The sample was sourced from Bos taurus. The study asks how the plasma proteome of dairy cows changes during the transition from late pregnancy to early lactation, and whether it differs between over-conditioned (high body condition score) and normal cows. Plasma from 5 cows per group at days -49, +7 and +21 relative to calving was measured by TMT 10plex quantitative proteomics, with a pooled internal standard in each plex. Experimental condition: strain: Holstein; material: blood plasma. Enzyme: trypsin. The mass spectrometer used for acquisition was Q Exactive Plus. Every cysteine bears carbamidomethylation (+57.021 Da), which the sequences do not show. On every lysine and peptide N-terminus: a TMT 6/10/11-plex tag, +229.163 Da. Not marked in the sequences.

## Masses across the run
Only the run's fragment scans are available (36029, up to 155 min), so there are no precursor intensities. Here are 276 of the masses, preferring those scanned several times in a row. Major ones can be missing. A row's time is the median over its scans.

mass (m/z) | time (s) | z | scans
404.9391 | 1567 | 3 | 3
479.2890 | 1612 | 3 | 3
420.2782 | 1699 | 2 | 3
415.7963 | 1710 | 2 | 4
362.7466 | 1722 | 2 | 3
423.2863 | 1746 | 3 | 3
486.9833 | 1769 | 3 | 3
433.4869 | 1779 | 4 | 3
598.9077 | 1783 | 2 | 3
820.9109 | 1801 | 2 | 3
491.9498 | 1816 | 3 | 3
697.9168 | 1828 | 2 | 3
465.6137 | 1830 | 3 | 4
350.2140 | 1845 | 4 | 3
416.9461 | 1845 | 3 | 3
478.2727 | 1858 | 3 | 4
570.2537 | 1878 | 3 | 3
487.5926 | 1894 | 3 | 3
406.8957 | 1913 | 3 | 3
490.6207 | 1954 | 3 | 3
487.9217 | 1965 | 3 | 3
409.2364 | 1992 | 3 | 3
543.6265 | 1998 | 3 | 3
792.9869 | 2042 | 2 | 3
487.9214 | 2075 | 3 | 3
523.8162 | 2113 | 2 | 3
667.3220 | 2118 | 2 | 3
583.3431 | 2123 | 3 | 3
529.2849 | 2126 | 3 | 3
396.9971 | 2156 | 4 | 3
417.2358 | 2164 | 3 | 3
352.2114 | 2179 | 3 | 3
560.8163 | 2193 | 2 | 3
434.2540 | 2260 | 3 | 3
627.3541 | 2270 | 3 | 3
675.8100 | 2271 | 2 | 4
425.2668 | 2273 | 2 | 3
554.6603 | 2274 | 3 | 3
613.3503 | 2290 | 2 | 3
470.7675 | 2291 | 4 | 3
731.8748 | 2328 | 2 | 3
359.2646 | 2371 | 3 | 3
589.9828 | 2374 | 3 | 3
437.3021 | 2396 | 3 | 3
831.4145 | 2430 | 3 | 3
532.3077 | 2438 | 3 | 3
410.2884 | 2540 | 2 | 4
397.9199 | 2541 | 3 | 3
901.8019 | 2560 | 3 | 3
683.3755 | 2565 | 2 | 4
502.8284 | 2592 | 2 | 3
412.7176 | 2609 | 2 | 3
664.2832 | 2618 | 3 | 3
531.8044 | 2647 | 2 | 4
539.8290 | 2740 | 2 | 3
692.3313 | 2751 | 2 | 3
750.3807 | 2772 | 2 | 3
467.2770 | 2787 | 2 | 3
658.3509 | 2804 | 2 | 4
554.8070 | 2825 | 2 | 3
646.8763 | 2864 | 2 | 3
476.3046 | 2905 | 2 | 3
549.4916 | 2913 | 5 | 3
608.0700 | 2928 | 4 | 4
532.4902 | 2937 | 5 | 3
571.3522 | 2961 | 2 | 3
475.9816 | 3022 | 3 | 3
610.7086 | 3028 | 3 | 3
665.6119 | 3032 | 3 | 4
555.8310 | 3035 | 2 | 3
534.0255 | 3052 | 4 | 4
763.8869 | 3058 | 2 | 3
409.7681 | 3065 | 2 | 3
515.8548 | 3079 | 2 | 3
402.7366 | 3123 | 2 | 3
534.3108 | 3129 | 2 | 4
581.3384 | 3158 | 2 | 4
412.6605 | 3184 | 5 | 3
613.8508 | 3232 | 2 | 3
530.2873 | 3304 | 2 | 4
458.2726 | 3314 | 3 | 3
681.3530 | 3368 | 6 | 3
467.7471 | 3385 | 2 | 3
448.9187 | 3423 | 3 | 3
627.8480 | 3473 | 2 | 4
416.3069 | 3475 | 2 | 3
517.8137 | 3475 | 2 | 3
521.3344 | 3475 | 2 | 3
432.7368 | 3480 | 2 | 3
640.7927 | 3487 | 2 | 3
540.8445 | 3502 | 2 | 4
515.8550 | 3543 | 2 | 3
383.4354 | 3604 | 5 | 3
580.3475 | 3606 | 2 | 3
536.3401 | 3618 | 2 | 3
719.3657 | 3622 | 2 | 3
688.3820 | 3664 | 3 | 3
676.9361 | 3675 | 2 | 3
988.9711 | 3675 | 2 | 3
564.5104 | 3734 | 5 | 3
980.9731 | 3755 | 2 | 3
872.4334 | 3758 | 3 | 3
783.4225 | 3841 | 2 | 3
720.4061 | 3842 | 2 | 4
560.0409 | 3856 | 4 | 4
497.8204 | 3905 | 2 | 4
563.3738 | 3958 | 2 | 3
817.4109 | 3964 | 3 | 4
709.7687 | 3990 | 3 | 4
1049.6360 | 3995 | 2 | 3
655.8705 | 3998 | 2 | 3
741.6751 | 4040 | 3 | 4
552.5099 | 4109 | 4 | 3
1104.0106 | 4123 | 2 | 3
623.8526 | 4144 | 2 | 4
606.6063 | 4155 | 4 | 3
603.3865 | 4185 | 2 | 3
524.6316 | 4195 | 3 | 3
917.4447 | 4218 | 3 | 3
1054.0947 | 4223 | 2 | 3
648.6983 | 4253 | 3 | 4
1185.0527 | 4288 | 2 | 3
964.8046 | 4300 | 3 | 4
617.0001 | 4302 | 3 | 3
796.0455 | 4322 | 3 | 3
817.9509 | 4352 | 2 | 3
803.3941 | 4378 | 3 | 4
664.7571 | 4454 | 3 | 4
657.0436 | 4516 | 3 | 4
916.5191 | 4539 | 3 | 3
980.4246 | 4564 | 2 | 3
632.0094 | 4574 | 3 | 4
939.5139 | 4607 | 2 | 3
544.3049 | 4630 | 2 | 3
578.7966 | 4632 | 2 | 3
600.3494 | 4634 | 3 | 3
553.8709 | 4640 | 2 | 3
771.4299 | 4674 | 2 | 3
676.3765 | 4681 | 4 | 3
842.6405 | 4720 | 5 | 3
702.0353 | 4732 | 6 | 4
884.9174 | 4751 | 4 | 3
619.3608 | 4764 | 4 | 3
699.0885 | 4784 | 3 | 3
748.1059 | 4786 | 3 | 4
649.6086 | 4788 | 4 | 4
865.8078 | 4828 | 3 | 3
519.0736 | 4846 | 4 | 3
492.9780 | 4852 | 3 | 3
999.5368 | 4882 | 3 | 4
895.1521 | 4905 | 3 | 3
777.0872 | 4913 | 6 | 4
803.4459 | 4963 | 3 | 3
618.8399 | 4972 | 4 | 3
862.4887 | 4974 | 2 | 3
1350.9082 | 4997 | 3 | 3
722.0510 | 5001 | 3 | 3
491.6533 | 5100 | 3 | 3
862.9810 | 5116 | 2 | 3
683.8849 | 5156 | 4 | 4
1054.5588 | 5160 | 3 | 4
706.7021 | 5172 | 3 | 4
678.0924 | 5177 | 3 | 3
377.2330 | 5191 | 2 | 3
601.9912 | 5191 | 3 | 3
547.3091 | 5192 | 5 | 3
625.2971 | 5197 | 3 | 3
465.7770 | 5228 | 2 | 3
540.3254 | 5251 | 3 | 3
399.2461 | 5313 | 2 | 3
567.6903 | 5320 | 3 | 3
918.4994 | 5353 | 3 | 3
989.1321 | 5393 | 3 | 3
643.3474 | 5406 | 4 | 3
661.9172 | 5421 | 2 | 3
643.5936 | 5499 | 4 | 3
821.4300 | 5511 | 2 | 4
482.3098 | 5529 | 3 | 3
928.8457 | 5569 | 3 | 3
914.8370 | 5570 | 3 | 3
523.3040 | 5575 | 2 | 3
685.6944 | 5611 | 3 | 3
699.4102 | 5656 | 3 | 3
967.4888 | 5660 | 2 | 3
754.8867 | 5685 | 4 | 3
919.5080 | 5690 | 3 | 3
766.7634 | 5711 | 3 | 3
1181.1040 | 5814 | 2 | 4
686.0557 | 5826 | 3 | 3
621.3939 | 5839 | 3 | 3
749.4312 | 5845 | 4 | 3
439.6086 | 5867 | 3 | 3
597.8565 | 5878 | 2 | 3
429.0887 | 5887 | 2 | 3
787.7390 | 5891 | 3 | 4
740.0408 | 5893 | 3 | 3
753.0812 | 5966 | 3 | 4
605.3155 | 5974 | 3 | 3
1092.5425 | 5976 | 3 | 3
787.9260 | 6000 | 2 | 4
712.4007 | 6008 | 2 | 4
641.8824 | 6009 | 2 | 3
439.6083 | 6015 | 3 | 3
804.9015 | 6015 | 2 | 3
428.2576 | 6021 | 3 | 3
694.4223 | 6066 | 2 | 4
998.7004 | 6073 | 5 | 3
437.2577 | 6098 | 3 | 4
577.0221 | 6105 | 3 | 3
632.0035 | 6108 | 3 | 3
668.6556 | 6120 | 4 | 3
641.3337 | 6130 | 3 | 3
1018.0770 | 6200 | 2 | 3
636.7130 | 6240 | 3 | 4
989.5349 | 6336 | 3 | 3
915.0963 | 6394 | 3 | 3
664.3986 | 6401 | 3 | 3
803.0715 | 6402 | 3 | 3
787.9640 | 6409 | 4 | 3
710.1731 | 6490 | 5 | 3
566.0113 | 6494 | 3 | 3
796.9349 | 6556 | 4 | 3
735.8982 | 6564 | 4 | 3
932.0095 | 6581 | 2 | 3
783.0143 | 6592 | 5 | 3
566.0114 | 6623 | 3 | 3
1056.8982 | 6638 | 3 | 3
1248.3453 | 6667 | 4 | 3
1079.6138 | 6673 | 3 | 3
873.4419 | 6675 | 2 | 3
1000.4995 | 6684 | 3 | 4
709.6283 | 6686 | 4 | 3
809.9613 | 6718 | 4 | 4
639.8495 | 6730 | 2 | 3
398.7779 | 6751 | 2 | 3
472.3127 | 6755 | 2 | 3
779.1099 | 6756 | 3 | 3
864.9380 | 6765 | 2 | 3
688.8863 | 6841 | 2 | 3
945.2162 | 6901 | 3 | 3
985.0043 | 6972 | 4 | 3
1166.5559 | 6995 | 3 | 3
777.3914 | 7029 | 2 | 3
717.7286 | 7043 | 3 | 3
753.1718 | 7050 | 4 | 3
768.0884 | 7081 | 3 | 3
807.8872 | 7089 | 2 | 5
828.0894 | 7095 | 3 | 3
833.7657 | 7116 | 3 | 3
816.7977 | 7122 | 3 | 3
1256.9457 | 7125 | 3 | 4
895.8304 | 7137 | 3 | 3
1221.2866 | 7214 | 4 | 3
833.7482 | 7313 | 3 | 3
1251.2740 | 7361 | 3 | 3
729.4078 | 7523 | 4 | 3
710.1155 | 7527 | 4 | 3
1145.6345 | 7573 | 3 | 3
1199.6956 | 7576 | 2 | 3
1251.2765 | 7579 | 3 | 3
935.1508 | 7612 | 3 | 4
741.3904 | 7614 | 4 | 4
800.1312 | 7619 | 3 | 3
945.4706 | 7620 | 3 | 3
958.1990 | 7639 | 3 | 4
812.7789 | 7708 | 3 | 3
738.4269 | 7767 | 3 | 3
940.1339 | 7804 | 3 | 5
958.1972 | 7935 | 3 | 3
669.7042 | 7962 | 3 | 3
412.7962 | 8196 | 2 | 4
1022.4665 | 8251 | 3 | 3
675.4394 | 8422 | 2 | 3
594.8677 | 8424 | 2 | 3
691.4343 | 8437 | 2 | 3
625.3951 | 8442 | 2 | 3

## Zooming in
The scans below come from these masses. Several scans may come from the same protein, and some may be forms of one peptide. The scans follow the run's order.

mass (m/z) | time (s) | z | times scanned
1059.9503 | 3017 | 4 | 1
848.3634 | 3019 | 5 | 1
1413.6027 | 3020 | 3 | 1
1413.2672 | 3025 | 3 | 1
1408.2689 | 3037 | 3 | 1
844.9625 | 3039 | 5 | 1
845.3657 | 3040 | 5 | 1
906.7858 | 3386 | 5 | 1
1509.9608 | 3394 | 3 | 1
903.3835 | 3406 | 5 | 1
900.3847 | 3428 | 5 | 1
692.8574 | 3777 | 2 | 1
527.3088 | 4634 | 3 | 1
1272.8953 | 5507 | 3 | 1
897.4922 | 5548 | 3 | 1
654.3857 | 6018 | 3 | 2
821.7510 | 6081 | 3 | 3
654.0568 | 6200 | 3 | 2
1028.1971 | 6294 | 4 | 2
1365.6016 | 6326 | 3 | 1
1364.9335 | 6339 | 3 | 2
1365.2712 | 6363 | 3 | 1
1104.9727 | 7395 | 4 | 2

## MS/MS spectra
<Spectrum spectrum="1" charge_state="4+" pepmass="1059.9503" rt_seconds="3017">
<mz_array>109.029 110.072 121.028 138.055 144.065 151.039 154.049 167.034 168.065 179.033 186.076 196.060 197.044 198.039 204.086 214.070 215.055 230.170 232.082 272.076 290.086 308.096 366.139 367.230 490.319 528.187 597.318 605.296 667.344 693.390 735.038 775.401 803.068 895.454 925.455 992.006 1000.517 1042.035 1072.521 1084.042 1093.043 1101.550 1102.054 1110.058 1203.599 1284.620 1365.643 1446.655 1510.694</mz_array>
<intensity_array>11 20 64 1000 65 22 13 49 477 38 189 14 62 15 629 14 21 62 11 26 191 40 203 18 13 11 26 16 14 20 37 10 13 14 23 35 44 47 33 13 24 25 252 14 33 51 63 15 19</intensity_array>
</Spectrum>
Explained peaks: 110.072 H immonium, 138.055 HexNAc fragment, 144.065 HexNAc fragment, 168.065 HexNAc-2H2O, 186.076 HexNAc-H2O, 204.086 HexNAc, 230.170 whole tag, 290.086 NeuGc-H2O, 308.096 NeuGc, 366.139 HexHexNAc, 367.230 b1, 490.319 y2, 528.187 Hex2HexNAc, 597.318 b3, 605.296 b8^2+, 667.344 Y0^3+, 735.038 Y1^3+, 925.455 b6, 1000.517 Y0^2+, 1072.521 b7, 1102.054 Y1^2+, 1203.599 Y2^2+, 1284.620 Y3^2+, 1365.643 Y4^2+, 1446.655 Y5^2+, 1510.694 b11
Top candidate: HTEQAEFHVSDN(HexNAc4Hex5NeuGc2)K, high

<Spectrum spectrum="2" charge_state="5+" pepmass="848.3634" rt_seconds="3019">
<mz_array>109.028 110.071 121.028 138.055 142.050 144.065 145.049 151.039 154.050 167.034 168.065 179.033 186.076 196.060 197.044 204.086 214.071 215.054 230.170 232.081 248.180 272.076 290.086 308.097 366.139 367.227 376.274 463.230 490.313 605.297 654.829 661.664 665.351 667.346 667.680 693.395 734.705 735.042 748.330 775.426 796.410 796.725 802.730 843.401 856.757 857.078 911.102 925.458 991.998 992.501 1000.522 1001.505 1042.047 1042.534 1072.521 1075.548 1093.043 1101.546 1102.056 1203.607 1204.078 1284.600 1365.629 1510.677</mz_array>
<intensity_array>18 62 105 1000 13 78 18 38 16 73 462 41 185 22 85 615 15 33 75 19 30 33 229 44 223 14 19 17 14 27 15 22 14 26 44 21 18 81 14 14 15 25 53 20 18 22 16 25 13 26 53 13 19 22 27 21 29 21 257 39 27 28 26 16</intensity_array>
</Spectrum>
Explained peaks: 110.071 H immonium, 138.055 HexNAc fragment, 144.065 HexNAc fragment, 168.065 HexNAc-2H2O, 186.076 HexNAc-H2O, 204.086 HexNAc, 230.170 whole tag, 290.086 NeuGc-H2O, 308.097 NeuGc, 366.139 HexHexNAc, 367.227 b1, 376.274 y1, 463.230 b6^2+, 490.313 y2, 605.297 b8^2+, 654.829 b9^2+, 667.346 Y0^3+, 667.680 Y0^3+ iso1, 735.042 Y1^3+, 796.410 b5, 802.730 Y2^3+, 925.458 b6, 1072.521 b7, 1102.056 Y1^2+, 1365.629 Y4^2+
Top candidate: HTEQAEFHVSDN(HexNAc4Hex5NeuGc2)K via the M+1 peak, high

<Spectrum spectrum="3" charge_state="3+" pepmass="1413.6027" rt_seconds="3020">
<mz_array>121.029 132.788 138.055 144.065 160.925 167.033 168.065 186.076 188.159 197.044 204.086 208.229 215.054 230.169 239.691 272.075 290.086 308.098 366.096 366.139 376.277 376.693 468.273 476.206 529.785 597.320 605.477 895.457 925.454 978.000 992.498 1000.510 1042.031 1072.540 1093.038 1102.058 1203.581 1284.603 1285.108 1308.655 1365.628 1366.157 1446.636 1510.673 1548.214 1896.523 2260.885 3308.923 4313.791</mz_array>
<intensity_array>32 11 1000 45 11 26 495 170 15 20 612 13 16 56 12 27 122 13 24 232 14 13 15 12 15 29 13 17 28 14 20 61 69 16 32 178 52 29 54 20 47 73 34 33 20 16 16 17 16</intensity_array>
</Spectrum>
Explained peaks: 138.055 HexNAc fragment, 144.065 HexNAc fragment, 168.065 HexNAc-2H2O, 186.076 HexNAc-H2O, 204.086 HexNAc, 230.169 whole tag, 290.086 NeuGc-H2O, 308.098 NeuGc, 366.139 HexHexNAc, 376.277 y1, 468.273 b2, 529.785 y7-NH3^2+, 597.320 b3, 925.454 b6, 1000.510 Y0^2+, 1072.540 b7, 1102.058 Y1^2+, 1203.581 Y2^2+, 1284.603 Y3^2+, 1285.108 Y3^2+ iso1, 1308.655 b9, 1365.628 Y4^2+
Top candidate: HTEQAEFHVSDN(HexNAc4Hex5NeuGc2)K via the M+2 peak, high

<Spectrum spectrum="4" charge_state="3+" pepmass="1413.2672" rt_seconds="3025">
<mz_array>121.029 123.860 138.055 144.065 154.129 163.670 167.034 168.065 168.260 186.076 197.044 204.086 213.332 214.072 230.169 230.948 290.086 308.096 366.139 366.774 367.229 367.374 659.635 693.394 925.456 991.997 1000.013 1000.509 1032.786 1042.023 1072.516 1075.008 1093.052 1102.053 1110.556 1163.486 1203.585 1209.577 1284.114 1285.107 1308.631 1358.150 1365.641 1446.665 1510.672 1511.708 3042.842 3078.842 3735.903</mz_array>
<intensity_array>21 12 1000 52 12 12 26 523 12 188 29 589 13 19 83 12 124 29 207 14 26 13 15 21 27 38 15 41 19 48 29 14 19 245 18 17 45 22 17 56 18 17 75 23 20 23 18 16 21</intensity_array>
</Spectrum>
Explained peaks: 138.055 HexNAc fragment, 144.065 HexNAc fragment, 168.065 HexNAc-2H2O, 186.076 HexNAc-H2O, 204.086 HexNAc, 230.169 whole tag, 290.086 NeuGc-H2O, 308.096 NeuGc, 366.139 HexHexNAc, 367.229 b1, 925.456 b6, 1000.509 Y0^2+, 1072.516 b7, 1102.053 Y1^2+, 1203.585 Y2^2+, 1209.577 b8, 1308.631 b9, 1365.641 Y4^2+, 1446.665 Y5^2+
Top candidate: HTEQAEFHVSDN(HexNAc4Hex5NeuGc2)K via the M+1 peak, high

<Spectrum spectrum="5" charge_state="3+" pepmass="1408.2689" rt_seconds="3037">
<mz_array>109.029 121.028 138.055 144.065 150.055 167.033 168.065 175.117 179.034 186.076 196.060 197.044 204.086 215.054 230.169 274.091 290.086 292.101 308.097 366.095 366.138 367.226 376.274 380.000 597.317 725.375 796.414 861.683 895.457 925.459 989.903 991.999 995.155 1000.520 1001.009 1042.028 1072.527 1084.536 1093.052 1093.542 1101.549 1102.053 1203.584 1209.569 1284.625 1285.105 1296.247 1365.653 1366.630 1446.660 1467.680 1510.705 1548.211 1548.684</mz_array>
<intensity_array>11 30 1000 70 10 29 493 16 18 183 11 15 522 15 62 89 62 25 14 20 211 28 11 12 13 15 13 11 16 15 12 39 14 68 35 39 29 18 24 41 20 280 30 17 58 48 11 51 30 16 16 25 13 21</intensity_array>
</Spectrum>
Explained peaks: 138.055 HexNAc fragment, 144.065 HexNAc fragment, 168.065 HexNAc-2H2O, 186.076 HexNAc-H2O, 204.086 HexNAc, 230.169 whole tag, 274.091 NeuAc-H2O, 290.086 NeuGc-H2O, 292.101 NeuAc, 308.097 NeuGc, 366.138 HexHexNAc, 367.226 b1, 376.274 y1, 597.317 b3, 725.375 b4, 796.414 b5, 925.459 b6, 1000.520 Y0^2+, 1072.527 b7, 1102.053 Y1^2+, 1203.584 Y2^2+, 1209.569 b8, 1284.625 Y3^2+, 1365.653 Y4^2+, 1446.660 Y5^2+, 1510.705 b11
Top candidate: HTEQAEFHVSDN(HexNAc4Hex5NeuAc1NeuGc1)K via the M+2 peak, high

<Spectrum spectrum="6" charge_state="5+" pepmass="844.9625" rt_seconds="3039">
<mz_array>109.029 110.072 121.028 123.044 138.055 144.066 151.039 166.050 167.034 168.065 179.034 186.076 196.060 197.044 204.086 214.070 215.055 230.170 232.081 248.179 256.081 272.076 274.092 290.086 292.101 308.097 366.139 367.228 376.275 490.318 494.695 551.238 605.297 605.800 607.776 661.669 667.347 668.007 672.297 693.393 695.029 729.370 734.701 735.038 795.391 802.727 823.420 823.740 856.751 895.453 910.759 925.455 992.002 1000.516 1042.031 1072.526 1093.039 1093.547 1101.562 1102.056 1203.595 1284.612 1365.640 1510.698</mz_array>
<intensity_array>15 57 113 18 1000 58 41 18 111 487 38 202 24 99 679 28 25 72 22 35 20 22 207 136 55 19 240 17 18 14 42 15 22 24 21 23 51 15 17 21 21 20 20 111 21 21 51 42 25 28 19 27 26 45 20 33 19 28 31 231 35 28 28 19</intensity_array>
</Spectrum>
Explained peaks: 110.072 H immonium, 138.055 HexNAc fragment, 144.066 HexNAc fragment, 168.065 HexNAc-2H2O, 186.076 HexNAc-H2O, 204.086 HexNAc, 230.170 whole tag, 274.092 NeuAc-H2O, 290.086 NeuGc-H2O, 292.101 NeuAc, 308.097 NeuGc, 366.139 HexHexNAc, 367.228 b1, 376.275 y1, 490.318 y2, 605.297 b8^2+, 605.800 b8^2+ iso1, 667.347 Y0^3+, 735.038 Y1^3+, 802.727 Y2^3+, 856.751 Y3^3+, 910.759 Y4^3+, 925.455 b6, 1000.516 Y0^2+, 1072.526 b7, 1102.056 Y1^2+, 1203.595 Y2^2+, 1284.612 Y3^2+, 1365.640 Y4^2+, 1510.698 b11
Top candidate: HTEQAEFHVSDN(HexNAc4Hex5NeuAc1NeuGc1)K, high

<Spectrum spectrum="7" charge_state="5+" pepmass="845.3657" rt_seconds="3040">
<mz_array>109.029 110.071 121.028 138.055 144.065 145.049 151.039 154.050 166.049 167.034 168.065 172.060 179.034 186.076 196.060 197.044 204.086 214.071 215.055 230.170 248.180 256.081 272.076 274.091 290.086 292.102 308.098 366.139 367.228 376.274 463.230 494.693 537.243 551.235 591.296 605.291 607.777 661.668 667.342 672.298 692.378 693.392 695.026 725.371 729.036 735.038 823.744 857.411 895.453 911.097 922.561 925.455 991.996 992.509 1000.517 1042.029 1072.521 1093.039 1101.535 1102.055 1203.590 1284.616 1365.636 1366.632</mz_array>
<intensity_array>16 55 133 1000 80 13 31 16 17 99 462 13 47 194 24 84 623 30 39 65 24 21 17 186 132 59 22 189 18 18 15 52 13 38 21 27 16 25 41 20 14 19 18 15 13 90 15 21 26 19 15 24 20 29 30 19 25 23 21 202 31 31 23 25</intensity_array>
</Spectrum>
Explained peaks: 110.071 H immonium, 138.055 HexNAc fragment, 144.065 HexNAc fragment, 168.065 HexNAc-2H2O, 186.076 HexNAc-H2O, 204.086 HexNAc, 230.170 whole tag, 274.091 NeuAc-H2O, 290.086 NeuGc-H2O, 292.102 NeuAc, 308.098 NeuGc, 366.139 HexHexNAc, 367.228 b1, 376.274 y1, 463.230 b6^2+, 605.291 b8^2+, 667.342 Y0^3+, 692.378 y4, 725.371 b4, 735.038 Y1^3+, 925.455 b6, 1000.517 Y0^2+, 1072.521 b7, 1102.055 Y1^2+, 1203.590 Y2^2+, 1284.616 Y3^2+, 1365.636 Y4^2+
Top candidate: HTEQAEFHVSDN(HexNAc4Hex5NeuAc1NeuGc1)K via the M+2 peak, high

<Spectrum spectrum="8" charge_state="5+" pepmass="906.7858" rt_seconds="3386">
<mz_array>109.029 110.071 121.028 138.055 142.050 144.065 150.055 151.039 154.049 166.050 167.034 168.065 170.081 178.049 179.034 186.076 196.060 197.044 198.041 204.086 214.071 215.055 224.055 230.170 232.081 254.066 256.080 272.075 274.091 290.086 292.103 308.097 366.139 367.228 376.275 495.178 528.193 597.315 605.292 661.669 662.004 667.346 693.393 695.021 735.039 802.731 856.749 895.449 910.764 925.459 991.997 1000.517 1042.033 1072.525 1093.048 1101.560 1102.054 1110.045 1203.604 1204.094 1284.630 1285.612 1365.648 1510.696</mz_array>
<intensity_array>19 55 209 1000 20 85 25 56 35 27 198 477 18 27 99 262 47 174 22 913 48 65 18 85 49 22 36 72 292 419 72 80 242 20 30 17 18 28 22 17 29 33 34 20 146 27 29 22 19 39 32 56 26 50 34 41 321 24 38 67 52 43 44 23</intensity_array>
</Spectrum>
Explained peaks: 110.071 H immonium, 138.055 HexNAc fragment, 144.065 HexNAc fragment, 168.065 HexNAc-2H2O, 186.076 HexNAc-H2O, 204.086 HexNAc, 230.170 whole tag, 274.091 NeuAc-H2O, 290.086 NeuGc-H2O, 292.103 NeuAc, 308.097 NeuGc, 366.139 HexHexNAc, 367.228 b1, 376.275 y1, 528.193 Hex2HexNAc, 597.315 b3, 605.292 b8^2+, 667.346 Y0^3+, 735.039 Y1^3+, 802.731 Y2^3+, 856.749 Y3^3+, 910.764 Y4^3+, 925.459 b6, 1000.517 Y0^2+, 1072.525 b7, 1102.054 Y1^2+, 1203.604 Y2^2+, 1284.630 Y3^2+, 1365.648 Y4^2+, 1510.696 b11
Top candidate: HTEQAEFHVSDN(HexNAc4Hex5NeuAc1NeuGc2)K via the M+2 peak, high

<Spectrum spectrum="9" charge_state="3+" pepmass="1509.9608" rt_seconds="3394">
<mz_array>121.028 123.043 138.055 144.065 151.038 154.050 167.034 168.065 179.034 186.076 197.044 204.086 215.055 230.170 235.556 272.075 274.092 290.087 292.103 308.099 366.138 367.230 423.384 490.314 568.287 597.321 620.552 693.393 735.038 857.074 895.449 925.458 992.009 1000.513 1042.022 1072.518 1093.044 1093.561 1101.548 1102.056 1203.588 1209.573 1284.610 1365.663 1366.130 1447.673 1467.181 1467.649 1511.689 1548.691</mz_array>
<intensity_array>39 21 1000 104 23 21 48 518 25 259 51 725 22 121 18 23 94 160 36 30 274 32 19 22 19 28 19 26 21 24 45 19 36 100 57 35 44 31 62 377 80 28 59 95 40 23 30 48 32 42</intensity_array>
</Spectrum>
Explained peaks: 138.055 HexNAc fragment, 144.065 HexNAc fragment, 168.065 HexNAc-2H2O, 186.076 HexNAc-H2O, 204.086 HexNAc, 230.170 whole tag, 274.092 NeuAc-H2O, 290.087 NeuGc-H2O, 292.103 NeuAc, 308.099 NeuGc, 366.138 HexHexNAc, 367.230 b1, 490.314 y2, 597.321 b3, 735.038 Y1^3+, 925.458 b6, 1000.513 Y0^2+, 1072.518 b7, 1102.056 Y1^2+, 1203.588 Y2^2+, 1209.573 b8, 1284.610 Y3^2+, 1365.663 Y4^2+
Top candidate: HTEQAEFHVSDN(HexNAc4Hex5NeuAc1NeuGc2)K, high

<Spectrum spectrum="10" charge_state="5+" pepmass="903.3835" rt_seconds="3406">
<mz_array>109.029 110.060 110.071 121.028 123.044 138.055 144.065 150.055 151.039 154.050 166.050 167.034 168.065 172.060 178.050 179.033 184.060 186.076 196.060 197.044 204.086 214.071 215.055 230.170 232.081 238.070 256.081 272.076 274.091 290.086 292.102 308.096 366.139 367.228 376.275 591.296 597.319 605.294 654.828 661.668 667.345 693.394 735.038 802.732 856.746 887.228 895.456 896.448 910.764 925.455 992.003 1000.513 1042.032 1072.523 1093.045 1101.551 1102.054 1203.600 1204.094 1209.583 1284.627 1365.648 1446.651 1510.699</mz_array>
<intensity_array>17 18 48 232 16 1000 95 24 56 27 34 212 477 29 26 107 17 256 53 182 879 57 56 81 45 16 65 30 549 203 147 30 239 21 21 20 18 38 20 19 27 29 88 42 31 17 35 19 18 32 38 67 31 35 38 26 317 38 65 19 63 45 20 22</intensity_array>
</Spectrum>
Explained peaks: 110.071 H immonium, 138.055 HexNAc fragment, 144.065 HexNAc fragment, 168.065 HexNAc-2H2O, 186.076 HexNAc-H2O, 204.086 HexNAc, 230.170 whole tag, 274.091 NeuAc-H2O, 290.086 NeuGc-H2O, 292.102 NeuAc, 308.096 NeuGc, 366.139 HexHexNAc, 367.228 b1, 376.275 y1, 597.319 b3, 605.294 b8^2+, 654.828 b9^2+, 667.345 Y0^3+, 735.038 Y1^3+, 802.732 Y2^3+, 856.746 Y3^3+, 910.764 Y4^3+, 925.455 b6, 1000.513 Y0^2+, 1072.523 b7, 1102.054 Y1^2+, 1203.600 Y2^2+, 1204.094 Y2^2+ iso1, 1209.583 b8, 1284.627 Y3^2+, 1365.648 Y4^2+, 1510.699 b11
Top candidate: HTEQAEFHVSDN(HexNAc4Hex5NeuAc2NeuGc1)K via the M+1 peak, high

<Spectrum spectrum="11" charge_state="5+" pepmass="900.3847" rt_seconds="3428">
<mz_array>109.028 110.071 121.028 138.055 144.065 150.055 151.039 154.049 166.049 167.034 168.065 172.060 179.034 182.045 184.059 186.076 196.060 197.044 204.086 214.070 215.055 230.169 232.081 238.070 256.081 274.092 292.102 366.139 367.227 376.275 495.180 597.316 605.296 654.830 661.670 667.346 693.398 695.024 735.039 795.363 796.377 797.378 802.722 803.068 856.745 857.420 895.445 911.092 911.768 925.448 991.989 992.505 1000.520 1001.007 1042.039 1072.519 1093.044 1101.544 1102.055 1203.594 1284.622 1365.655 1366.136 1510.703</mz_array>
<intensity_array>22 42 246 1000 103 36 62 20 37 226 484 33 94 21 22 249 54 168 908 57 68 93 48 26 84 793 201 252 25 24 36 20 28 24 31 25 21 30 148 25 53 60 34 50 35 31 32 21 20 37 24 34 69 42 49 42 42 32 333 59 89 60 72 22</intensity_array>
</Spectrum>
Explained peaks: 110.071 H immonium, 138.055 HexNAc fragment, 144.065 HexNAc fragment, 168.065 HexNAc-2H2O, 186.076 HexNAc-H2O, 204.086 HexNAc, 230.169 whole tag, 274.092 NeuAc-H2O, 292.102 NeuAc, 366.139 HexHexNAc, 367.227 b1, 376.275 y1, 597.316 b3, 605.296 b8^2+, 654.830 b9^2+, 667.346 Y0^3+, 735.039 Y1^3+, 802.722 Y2^3+, 856.745 Y3^3+, 925.448 b6, 1000.520 Y0^2+, 1072.519 b7, 1102.055 Y1^2+, 1203.594 Y2^2+, 1284.622 Y3^2+, 1365.655 Y4^2+, 1510.703 b11
Top candidate: HTEQAEFHVSDN(HexNAc4Hex5NeuAc3)K via the M+2 peak, high

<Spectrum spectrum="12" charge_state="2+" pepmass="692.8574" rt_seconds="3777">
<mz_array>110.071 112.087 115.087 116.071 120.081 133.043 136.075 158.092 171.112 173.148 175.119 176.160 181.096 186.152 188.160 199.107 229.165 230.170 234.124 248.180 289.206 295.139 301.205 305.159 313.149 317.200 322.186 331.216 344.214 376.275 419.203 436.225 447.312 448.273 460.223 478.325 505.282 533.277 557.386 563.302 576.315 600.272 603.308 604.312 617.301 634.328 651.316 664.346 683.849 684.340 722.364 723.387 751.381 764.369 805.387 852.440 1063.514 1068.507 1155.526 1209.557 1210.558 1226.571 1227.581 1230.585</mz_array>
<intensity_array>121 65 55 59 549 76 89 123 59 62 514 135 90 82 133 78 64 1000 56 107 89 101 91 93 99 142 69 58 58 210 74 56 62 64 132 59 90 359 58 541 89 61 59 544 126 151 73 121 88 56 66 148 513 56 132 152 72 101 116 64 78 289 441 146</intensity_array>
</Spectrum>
Explained peaks: 112.087 R-NH3 immonium, 120.081 F immonium, 158.092 y1-NH3, 171.112 PT-CO internal, 175.119 y1, 181.096 PT-H2O internal, 199.107 PT internal, 230.170 whole tag, 289.206 a1, 295.139 PTN-H2O internal, 305.159 y2-NH3, 313.149 PTN internal, 317.200 b1, 322.186 y2, 419.203 y3-NH3, 436.225 y3, 505.282 a3, 533.277 b3, 576.315 a4, 604.312 b4, 617.301 y5-NH3, 634.328 y5, 683.849 precursor-H2O^2+, 684.340 precursor-NH3^2+, 723.387 a5, 751.381 b5, 764.369 y6-NH3, 852.440 y7, 1063.514 b8, 1068.507 y9
Top candidate: SSEAFPTNFR, very high

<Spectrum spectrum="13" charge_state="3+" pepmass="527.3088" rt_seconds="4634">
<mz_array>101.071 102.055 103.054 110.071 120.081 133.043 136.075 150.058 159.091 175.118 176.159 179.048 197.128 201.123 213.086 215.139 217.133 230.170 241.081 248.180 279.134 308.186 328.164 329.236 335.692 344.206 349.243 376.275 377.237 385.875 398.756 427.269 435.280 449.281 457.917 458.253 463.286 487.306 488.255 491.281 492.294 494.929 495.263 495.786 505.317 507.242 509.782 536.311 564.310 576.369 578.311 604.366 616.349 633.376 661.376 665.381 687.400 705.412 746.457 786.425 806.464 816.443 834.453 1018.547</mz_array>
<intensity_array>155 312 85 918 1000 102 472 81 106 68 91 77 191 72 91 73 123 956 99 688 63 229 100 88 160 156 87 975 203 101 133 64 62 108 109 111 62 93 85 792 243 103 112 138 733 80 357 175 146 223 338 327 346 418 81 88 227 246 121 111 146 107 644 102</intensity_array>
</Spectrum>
Explained peaks: 101.071 Q immonium, 102.055 E immonium, 120.081 F immonium, 197.128 LT-H2O internal, 215.139 LT internal, 230.170 whole tag, 308.186 y3-H2O^2+, 349.243 a1, 376.275 y1, 377.237 b1, 463.286 a2, 487.306 y2-H2O, 491.281 b2, 505.317 y2, 536.311 y7-H2O^2+, 576.369 a3, 604.366 b3, 616.349 y3-NH3, 633.376 y3, 687.400 b4-H2O, 705.412 b4, 746.457 y4, 806.464 a5, 816.443 b5-H2O, 834.453 b5
Top candidate: FNLTEIQEK, very high

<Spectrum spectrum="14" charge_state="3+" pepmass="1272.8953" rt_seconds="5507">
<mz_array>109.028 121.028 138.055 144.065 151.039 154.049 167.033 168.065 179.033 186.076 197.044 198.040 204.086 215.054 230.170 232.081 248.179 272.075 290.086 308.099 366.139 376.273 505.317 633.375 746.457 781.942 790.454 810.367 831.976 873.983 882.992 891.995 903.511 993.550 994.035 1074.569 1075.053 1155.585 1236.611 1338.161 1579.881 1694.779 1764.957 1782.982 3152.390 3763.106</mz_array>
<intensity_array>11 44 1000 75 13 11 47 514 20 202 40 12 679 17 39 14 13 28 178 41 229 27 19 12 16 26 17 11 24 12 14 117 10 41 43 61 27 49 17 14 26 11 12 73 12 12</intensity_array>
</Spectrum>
Explained peaks: 138.055 HexNAc fragment, 144.065 HexNAc fragment, 168.065 HexNAc-2H2O, 186.076 HexNAc-H2O, 204.086 HexNAc, 230.170 whole tag, 290.086 NeuGc-H2O, 308.099 NeuGc, 366.139 HexHexNAc, 376.273 y1, 505.317 y2, 633.375 y3, 746.457 y4, 790.454 Y0^2+, 891.995 Y1^2+, 993.550 Y2^2+, 1074.569 Y3^2+, 1155.585 Y4^2+, 1236.611 Y5^2+, 1579.881 Y0, 1782.982 Y1
Top candidate: FN(HexNAc4Hex5NeuGc2)LTEIQEK, high

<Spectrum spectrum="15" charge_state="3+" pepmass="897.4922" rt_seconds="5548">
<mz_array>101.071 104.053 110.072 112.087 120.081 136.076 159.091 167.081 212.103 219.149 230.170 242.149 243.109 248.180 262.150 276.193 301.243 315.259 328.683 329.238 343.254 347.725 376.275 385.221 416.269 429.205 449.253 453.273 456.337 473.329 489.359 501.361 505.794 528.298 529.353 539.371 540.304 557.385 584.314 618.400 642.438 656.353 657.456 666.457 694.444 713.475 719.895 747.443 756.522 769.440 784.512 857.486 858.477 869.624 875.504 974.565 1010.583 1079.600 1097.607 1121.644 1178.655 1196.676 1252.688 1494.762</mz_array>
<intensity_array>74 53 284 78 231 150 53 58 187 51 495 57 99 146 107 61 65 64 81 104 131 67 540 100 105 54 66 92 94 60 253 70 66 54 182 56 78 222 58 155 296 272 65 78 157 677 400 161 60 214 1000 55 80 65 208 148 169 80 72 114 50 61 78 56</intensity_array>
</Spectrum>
Explained peaks: 101.071 Q immonium, 104.053 M immonium, 120.081 F immonium, 230.170 whole tag, 243.109 GNA internal, 376.275 y1, 489.359 y2, 528.298 b3, 618.400 y3, 656.353 b4, 747.443 y4, 769.440 b5, 857.486 y5-H2O, 858.477 y5-NH3, 875.504 y5, 974.565 y6, 1010.583 b7, 1079.600 b8-H2O, 1097.607 b8, 1121.644 y7, 1178.655 b9-H2O, 1196.676 b9, 1252.688 y8, 1494.762 y11
Top candidate: PSNQLQLSVGNAMFVQEELK, very high

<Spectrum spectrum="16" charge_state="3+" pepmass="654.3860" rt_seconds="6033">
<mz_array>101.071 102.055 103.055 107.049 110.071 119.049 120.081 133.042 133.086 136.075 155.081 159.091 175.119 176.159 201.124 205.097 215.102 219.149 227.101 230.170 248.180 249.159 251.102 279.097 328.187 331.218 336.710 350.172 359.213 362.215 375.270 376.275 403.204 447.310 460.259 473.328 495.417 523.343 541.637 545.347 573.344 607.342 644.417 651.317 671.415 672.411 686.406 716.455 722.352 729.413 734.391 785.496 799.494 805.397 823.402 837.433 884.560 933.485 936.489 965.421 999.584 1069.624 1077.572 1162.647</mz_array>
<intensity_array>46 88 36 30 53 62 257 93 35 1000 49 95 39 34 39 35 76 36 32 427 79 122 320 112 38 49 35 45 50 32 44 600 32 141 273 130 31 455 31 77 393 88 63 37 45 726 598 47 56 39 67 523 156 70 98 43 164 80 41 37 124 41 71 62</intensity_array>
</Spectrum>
Explained peaks: 102.055 E immonium, 120.081 F immonium, 136.075 Y immonium, 215.102 VN(deam) internal, 230.170 whole tag, 251.102 N(deam)Y-CO internal, 279.097 N(deam)Y internal, 328.187 LVN(deam) internal, 331.218 b1, 376.275 y1, 460.259 b2, 523.343 y2, 545.347 a3, 573.344 b3, 644.417 a4, 672.411 b4, 686.406 y3, 785.496 b5, 799.494 y4, 884.560 b6, 999.584 b7, 1077.572 y6, 1162.647 b8
Top candidate: TELVLVN(deam)YIYFK, very high

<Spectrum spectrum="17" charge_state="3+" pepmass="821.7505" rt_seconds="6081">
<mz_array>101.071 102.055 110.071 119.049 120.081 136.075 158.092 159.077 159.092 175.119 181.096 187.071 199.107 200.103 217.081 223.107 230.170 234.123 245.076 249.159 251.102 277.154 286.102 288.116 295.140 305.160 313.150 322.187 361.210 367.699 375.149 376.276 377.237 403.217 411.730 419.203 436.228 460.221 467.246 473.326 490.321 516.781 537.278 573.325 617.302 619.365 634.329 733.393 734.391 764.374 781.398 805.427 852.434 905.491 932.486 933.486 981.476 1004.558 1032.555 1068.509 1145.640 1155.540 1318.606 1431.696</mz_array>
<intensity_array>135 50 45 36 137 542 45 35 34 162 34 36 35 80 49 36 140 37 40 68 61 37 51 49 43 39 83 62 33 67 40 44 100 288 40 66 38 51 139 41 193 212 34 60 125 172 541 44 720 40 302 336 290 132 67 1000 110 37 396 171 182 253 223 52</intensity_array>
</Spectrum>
Relative to scan 12, the neutral mass is about 1078.53 Da heavier. Recurring here: that scan's y1, y2, y3, y5, y7 and y9.
Explained peaks: 101.071 Q immonium, 102.055 E immonium, 120.081 F immonium, 136.075 Y immonium, 158.092 y1-NH3, 159.077 DA-CO internal, 175.119 y1, 181.096 PT-H2O internal, 187.071 DA internal, 199.107 PT internal, 200.103 AQ internal, 217.081 SE internal, 223.107 YS-CO internal, 230.170 whole tag, 245.076 ED internal, 249.159 LY-CO internal, 251.102 YS internal, 277.154 LY internal, 288.116 SEA internal, 295.140 PTN-H2O internal, 305.160 y2-NH3, 313.150 PTN internal, 322.187 y2, 375.149 SSEA internal, 377.237 b1, 419.203 y3-NH3, 436.228 y3, 460.221 FPTN internal, 490.321 b2, 537.278 y4, 617.302 y5-NH3, 619.365 b3, 634.329 y5, 734.391 b4, 764.374 y6-NH3, 781.398 y6, 805.427 b5, 852.434 y7, 905.491 a6, 933.486 b6, 981.476 y8, 1004.558 a7, 1032.555 b7, 1068.509 y9, 1145.640 b8, 1155.540 y10, 1318.606 y11, 1431.696 y12
Top candidate: FIEDAQVLYSSEAFPTNFR, very high

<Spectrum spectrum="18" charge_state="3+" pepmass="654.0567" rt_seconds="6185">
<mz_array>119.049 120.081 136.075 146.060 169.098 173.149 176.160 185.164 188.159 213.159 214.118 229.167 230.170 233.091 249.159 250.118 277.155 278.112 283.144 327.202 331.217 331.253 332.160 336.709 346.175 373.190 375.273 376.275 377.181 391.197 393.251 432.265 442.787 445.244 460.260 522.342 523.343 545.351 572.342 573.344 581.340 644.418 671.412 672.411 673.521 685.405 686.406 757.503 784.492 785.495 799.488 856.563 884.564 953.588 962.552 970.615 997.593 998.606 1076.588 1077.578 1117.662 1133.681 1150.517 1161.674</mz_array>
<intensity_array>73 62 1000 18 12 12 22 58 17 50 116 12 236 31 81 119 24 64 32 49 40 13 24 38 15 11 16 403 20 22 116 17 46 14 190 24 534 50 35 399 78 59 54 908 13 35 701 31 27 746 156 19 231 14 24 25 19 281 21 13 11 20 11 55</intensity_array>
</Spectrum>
Against scan 16, this peptide measures about 0.99 Da lighter. The peaks in common include scan 16's b3, b4, b5, b6, y1, y2, y3 and y4. Shifted by that mass: scan 16's b7 to 998.606, b8 to 1161.674, y6 to 1076.588.
Explained peaks: 120.081 F immonium, 136.075 Y immonium, 185.164 LV-CO internal, 213.159 LV internal, 214.118 VN internal, 230.170 whole tag, 249.159 YI-CO internal, 250.118 NY-CO internal, 277.155 YI internal, 278.112 NY internal, 327.202 LVN internal, 331.217 b1, 376.275 y1, 377.181 VNY internal, 391.197 NYI internal, 432.265 a2, 460.260 b2, 523.343 y2, 545.351 a3, 573.344 b3, 644.418 a4, 672.411 b4, 686.406 y3, 757.503 a5, 785.495 b5, 799.488 y4, 856.563 a6, 884.564 b6, 962.552 y5, 970.615 a7, 998.606 b7, 1076.588 y6, 1133.681 a8, 1161.674 b8
Top candidate: TELVLVNYIYFK, very high

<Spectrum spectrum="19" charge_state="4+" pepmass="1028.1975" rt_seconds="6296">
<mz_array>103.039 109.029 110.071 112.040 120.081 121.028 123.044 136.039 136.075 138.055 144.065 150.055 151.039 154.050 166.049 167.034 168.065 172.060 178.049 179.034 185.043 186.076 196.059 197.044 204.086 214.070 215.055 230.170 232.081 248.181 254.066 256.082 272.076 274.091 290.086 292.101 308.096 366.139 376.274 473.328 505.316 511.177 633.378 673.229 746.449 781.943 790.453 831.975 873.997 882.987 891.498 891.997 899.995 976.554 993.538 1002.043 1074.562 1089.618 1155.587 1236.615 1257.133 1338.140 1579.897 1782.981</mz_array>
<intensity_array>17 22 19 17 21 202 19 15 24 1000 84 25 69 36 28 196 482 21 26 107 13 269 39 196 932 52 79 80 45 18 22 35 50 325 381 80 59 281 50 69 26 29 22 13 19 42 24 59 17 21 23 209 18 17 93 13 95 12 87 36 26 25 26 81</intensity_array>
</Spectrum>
Explained peaks: 120.081 F immonium, 138.055 HexNAc fragment, 144.065 HexNAc fragment, 168.065 HexNAc-2H2O, 186.076 HexNAc-H2O, 204.086 HexNAc, 230.170 whole tag, 274.091 NeuAc-H2O, 290.086 NeuGc-H2O, 292.101 NeuAc, 308.096 NeuGc, 366.139 HexHexNAc, 376.274 y1, 505.316 y2, 633.378 y3, 746.449 y4, 790.453 Y0^2+, 891.997 Y1^2+, 976.554 y6, 993.538 Y2^2+, 1074.562 Y3^2+, 1089.618 y7, 1155.587 Y4^2+, 1236.615 Y5^2+, 1579.897 Y0, 1782.981 Y1
Top candidate: FN(HexNAc4Hex5NeuAc1NeuGc2)LTEIQEK via the M+2 peak, high

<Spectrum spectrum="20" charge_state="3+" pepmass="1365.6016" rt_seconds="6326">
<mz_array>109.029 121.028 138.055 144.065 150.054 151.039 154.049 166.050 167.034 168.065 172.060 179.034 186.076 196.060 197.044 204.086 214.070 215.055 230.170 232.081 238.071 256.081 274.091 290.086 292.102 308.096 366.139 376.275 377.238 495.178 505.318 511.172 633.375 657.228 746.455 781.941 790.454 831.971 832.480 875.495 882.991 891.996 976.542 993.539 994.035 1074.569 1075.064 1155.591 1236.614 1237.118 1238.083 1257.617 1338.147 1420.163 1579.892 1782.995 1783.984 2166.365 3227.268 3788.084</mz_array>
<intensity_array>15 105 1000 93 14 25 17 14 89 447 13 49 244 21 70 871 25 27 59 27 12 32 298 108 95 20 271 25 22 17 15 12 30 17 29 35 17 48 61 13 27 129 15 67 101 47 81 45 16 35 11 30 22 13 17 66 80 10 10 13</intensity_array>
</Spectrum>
Explained peaks: 138.055 HexNAc fragment, 144.065 HexNAc fragment, 168.065 HexNAc-2H2O, 186.076 HexNAc-H2O, 204.086 HexNAc, 230.170 whole tag, 366.139 HexHexNAc, 376.275 y1, 377.238 b1, 505.318 y2, 633.375 y3, 746.455 y4, 790.454 Y0^2+, 875.495 y5, 891.996 Y1^2+, 976.542 y6, 993.539 Y2^2+, 994.035 Y2^2+ iso1, 1074.569 Y3^2+, 1075.064 Y3^2+ iso1, 1155.591 Y4^2+, 1236.614 Y5^2+, 1237.118 Y5^2+ iso1, 1579.892 Y0, 1782.995 Y1, 1783.984 Y1 iso1
Top candidate: FNLTEIQEK, glycosylated (about 2515 Da of glycan, composition uncertain), high

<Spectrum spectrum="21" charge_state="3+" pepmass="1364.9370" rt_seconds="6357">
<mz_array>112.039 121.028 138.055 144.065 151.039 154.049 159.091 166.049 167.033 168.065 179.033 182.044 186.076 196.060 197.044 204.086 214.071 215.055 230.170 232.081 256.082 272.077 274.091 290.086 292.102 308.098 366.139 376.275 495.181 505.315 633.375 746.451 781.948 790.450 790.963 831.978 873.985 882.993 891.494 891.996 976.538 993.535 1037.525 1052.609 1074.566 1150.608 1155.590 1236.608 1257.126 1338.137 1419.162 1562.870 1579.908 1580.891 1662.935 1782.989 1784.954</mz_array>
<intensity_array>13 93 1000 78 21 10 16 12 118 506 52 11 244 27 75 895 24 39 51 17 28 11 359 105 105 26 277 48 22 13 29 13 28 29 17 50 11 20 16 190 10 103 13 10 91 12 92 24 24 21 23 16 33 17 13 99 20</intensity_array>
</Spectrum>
Explained peaks: 138.055 HexNAc fragment, 144.065 HexNAc fragment, 168.065 HexNAc-2H2O, 186.076 HexNAc-H2O, 204.086 HexNAc, 230.170 whole tag, 274.091 NeuAc-H2O, 290.086 NeuGc-H2O, 292.102 NeuAc, 308.098 NeuGc, 366.139 HexHexNAc, 376.275 y1, 505.315 y2, 633.375 y3, 746.451 y4, 790.450 Y0^2+, 891.996 Y1^2+, 976.538 y6, 993.535 Y2^2+, 1074.566 Y3^2+, 1155.590 Y4^2+, 1236.608 Y5^2+, 1579.908 Y0, 1782.989 Y1
Top candidate: FN(HexNAc4Hex5NeuAc2NeuGc1)LTEIQEK via the M+1 peak, high

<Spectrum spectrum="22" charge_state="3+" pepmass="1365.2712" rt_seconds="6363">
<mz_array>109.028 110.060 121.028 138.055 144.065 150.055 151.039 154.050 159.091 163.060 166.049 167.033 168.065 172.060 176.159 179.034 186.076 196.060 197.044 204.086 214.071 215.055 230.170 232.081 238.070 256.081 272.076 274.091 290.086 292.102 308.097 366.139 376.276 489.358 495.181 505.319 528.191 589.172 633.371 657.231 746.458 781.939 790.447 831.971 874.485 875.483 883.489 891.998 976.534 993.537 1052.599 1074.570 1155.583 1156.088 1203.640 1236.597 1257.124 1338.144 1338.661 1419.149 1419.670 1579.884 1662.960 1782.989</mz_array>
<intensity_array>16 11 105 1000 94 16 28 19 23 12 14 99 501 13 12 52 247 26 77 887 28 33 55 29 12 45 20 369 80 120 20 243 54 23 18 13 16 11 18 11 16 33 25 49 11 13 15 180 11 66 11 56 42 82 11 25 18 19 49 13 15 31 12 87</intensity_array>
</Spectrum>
Explained peaks: 138.055 HexNAc fragment, 144.065 HexNAc fragment, 168.065 HexNAc-2H2O, 186.076 HexNAc-H2O, 204.086 HexNAc, 230.170 whole tag, 274.091 NeuAc-H2O, 290.086 NeuGc-H2O, 292.102 NeuAc, 308.097 NeuGc, 366.139 HexHexNAc, 376.276 y1, 505.319 y2, 528.191 Hex2HexNAc, 633.371 y3, 657.231 HexHexNAcNeuAc, 746.458 y4, 790.447 Y0^2+, 891.998 Y1^2+, 976.534 y6, 993.537 Y2^2+, 1074.570 Y3^2+, 1155.583 Y4^2+, 1156.088 Y4^2+ iso1, 1236.597 Y5^2+, 1579.884 Y0, 1782.989 Y1
Top candidate: FN(HexNAc4Hex5NeuAc2NeuGc1)LTEIQEK via the M+2 peak, high

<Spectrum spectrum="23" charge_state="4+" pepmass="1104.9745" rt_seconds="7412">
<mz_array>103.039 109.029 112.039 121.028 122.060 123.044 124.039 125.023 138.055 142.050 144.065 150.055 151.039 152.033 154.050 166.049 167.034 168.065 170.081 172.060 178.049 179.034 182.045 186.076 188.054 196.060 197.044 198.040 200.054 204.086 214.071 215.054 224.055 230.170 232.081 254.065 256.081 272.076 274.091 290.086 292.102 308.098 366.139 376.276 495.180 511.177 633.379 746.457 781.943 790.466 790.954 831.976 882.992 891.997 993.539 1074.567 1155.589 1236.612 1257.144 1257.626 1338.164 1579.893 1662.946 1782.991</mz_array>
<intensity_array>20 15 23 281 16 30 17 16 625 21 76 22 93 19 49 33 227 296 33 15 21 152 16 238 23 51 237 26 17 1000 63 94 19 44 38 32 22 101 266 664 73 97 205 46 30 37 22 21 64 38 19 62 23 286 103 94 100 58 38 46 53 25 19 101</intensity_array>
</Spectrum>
Explained peaks: 138.055 HexNAc fragment, 144.065 HexNAc fragment, 168.065 HexNAc-2H2O, 186.076 HexNAc-H2O, 204.086 HexNAc, 230.170 whole tag, 274.091 NeuAc-H2O, 290.086 NeuGc-H2O, 292.102 NeuAc, 308.098 NeuGc, 366.139 HexHexNAc, 376.276 y1, 633.379 y3, 746.457 y4, 790.466 Y0^2+, 891.997 Y1^2+, 993.539 Y2^2+, 1074.567 Y3^2+, 1155.589 Y4^2+, 1236.612 Y5^2+, 1579.893 Y0, 1782.991 Y1
Top candidate: FN(HexNAc4Hex7NeuAc2NeuGc1)LTEIQEK via the M+1 peak, high

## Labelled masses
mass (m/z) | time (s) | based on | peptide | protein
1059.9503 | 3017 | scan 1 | HTEQAEFHVSDN(HexNAc4Hex5NeuGc2)K | SERPINA3-1 (or a close relative)
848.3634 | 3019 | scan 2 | HTEQAEFHVSDN(HexNAc4Hex5NeuGc2)K via the M+1 peak | SERPINA3-1 (or a close relative)
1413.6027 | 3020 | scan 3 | HTEQAEFHVSDN(HexNAc4Hex5NeuGc2)K via the M+2 peak | SERPINA3-1 (or a close relative)
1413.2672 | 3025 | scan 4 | HTEQAEFHVSDN(HexNAc4Hex5NeuGc2)K via the M+1 peak | SERPINA3-1 (or a close relative)
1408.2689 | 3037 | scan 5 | HTEQAEFHVSDN(HexNAc4Hex5NeuAc1NeuGc1)K via the M+2 peak | SERPINA3-1 (or a close relative)
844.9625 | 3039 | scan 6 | HTEQAEFHVSDN(HexNAc4Hex5NeuAc1NeuGc1)K | SERPINA3-1 (or a close relative)
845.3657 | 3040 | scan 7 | HTEQAEFHVSDN(HexNAc4Hex5NeuAc1NeuGc1)K via the M+2 peak | SERPINA3-1 (or a close relative)
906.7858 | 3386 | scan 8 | HTEQAEFHVSDN(HexNAc4Hex5NeuAc1NeuGc2)K via the M+2 peak | SERPINA3-1 (or a close relative)
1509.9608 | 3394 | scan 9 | HTEQAEFHVSDN(HexNAc4Hex5NeuAc1NeuGc2)K | SERPINA3-1 (or a close relative)
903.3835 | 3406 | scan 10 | HTEQAEFHVSDN(HexNAc4Hex5NeuAc2NeuGc1)K via the M+1 peak | SERPINA3-1 (or a close relative)
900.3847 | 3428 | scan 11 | HTEQAEFHVSDN(HexNAc4Hex5NeuAc3)K via the M+2 peak | SERPINA3-1 (or a close relative)
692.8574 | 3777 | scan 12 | SSEAFPTNFR | SERPINA3-1 (or a close relative)
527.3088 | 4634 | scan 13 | FNLTEIQEK | SERPINA3-1 (or a close relative)
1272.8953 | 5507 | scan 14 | FN(HexNAc4Hex5NeuGc2)LTEIQEK | SERPINA3-1 (or a close relative)
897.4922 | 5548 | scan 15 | PSNQLQLSVGNAMFVQEELK | SERPINA3-1 (or a close relative)
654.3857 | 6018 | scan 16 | TELVLVN(deam)YIYFK | SERPINA3-1 (or a close relative)
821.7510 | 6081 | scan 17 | FIEDAQVLYSSEAFPTNFR | SERPINA3-1 (or a close relative)
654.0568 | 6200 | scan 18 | TELVLVNYIYFK | SERPINA3-1 (or a close relative)
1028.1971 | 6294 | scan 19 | FN(HexNAc4Hex5NeuAc1NeuGc2)LTEIQEK via the M+2 peak | SERPINA3-1 (or a close relative)
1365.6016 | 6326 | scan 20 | FNLTEIQEK carrying about 2515 Da of N-glycan of unsettled composition | SERPINA3-1 (or a close relative)
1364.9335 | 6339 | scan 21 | FN(HexNAc4Hex5NeuAc2NeuGc1)LTEIQEK via the M+1 peak | SERPINA3-1 (or a close relative)
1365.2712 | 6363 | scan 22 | FN(HexNAc4Hex5NeuAc2NeuGc1)LTEIQEK via the M+2 peak | SERPINA3-1 (or a close relative)
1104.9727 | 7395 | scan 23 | FN(HexNAc4Hex7NeuAc2NeuGc1)LTEIQEK via the M+1 peak | SERPINA3-1 (or a close relative)

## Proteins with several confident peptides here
- Scans 1, 2, 3, 4, 5, 6, 7, 8, 9, 10, 11, 12, 13, 14, 15, 16, 17, 18, 19, 20, 21, 22 and 23: 6 peptides of Serpin A3-1 (SERPINA3-1, Q9TTE1). These scans cover residues 99-107, 123-142, 147-165, 197-208 and 219-231 of its 411 residues. Each could also come from a close relative.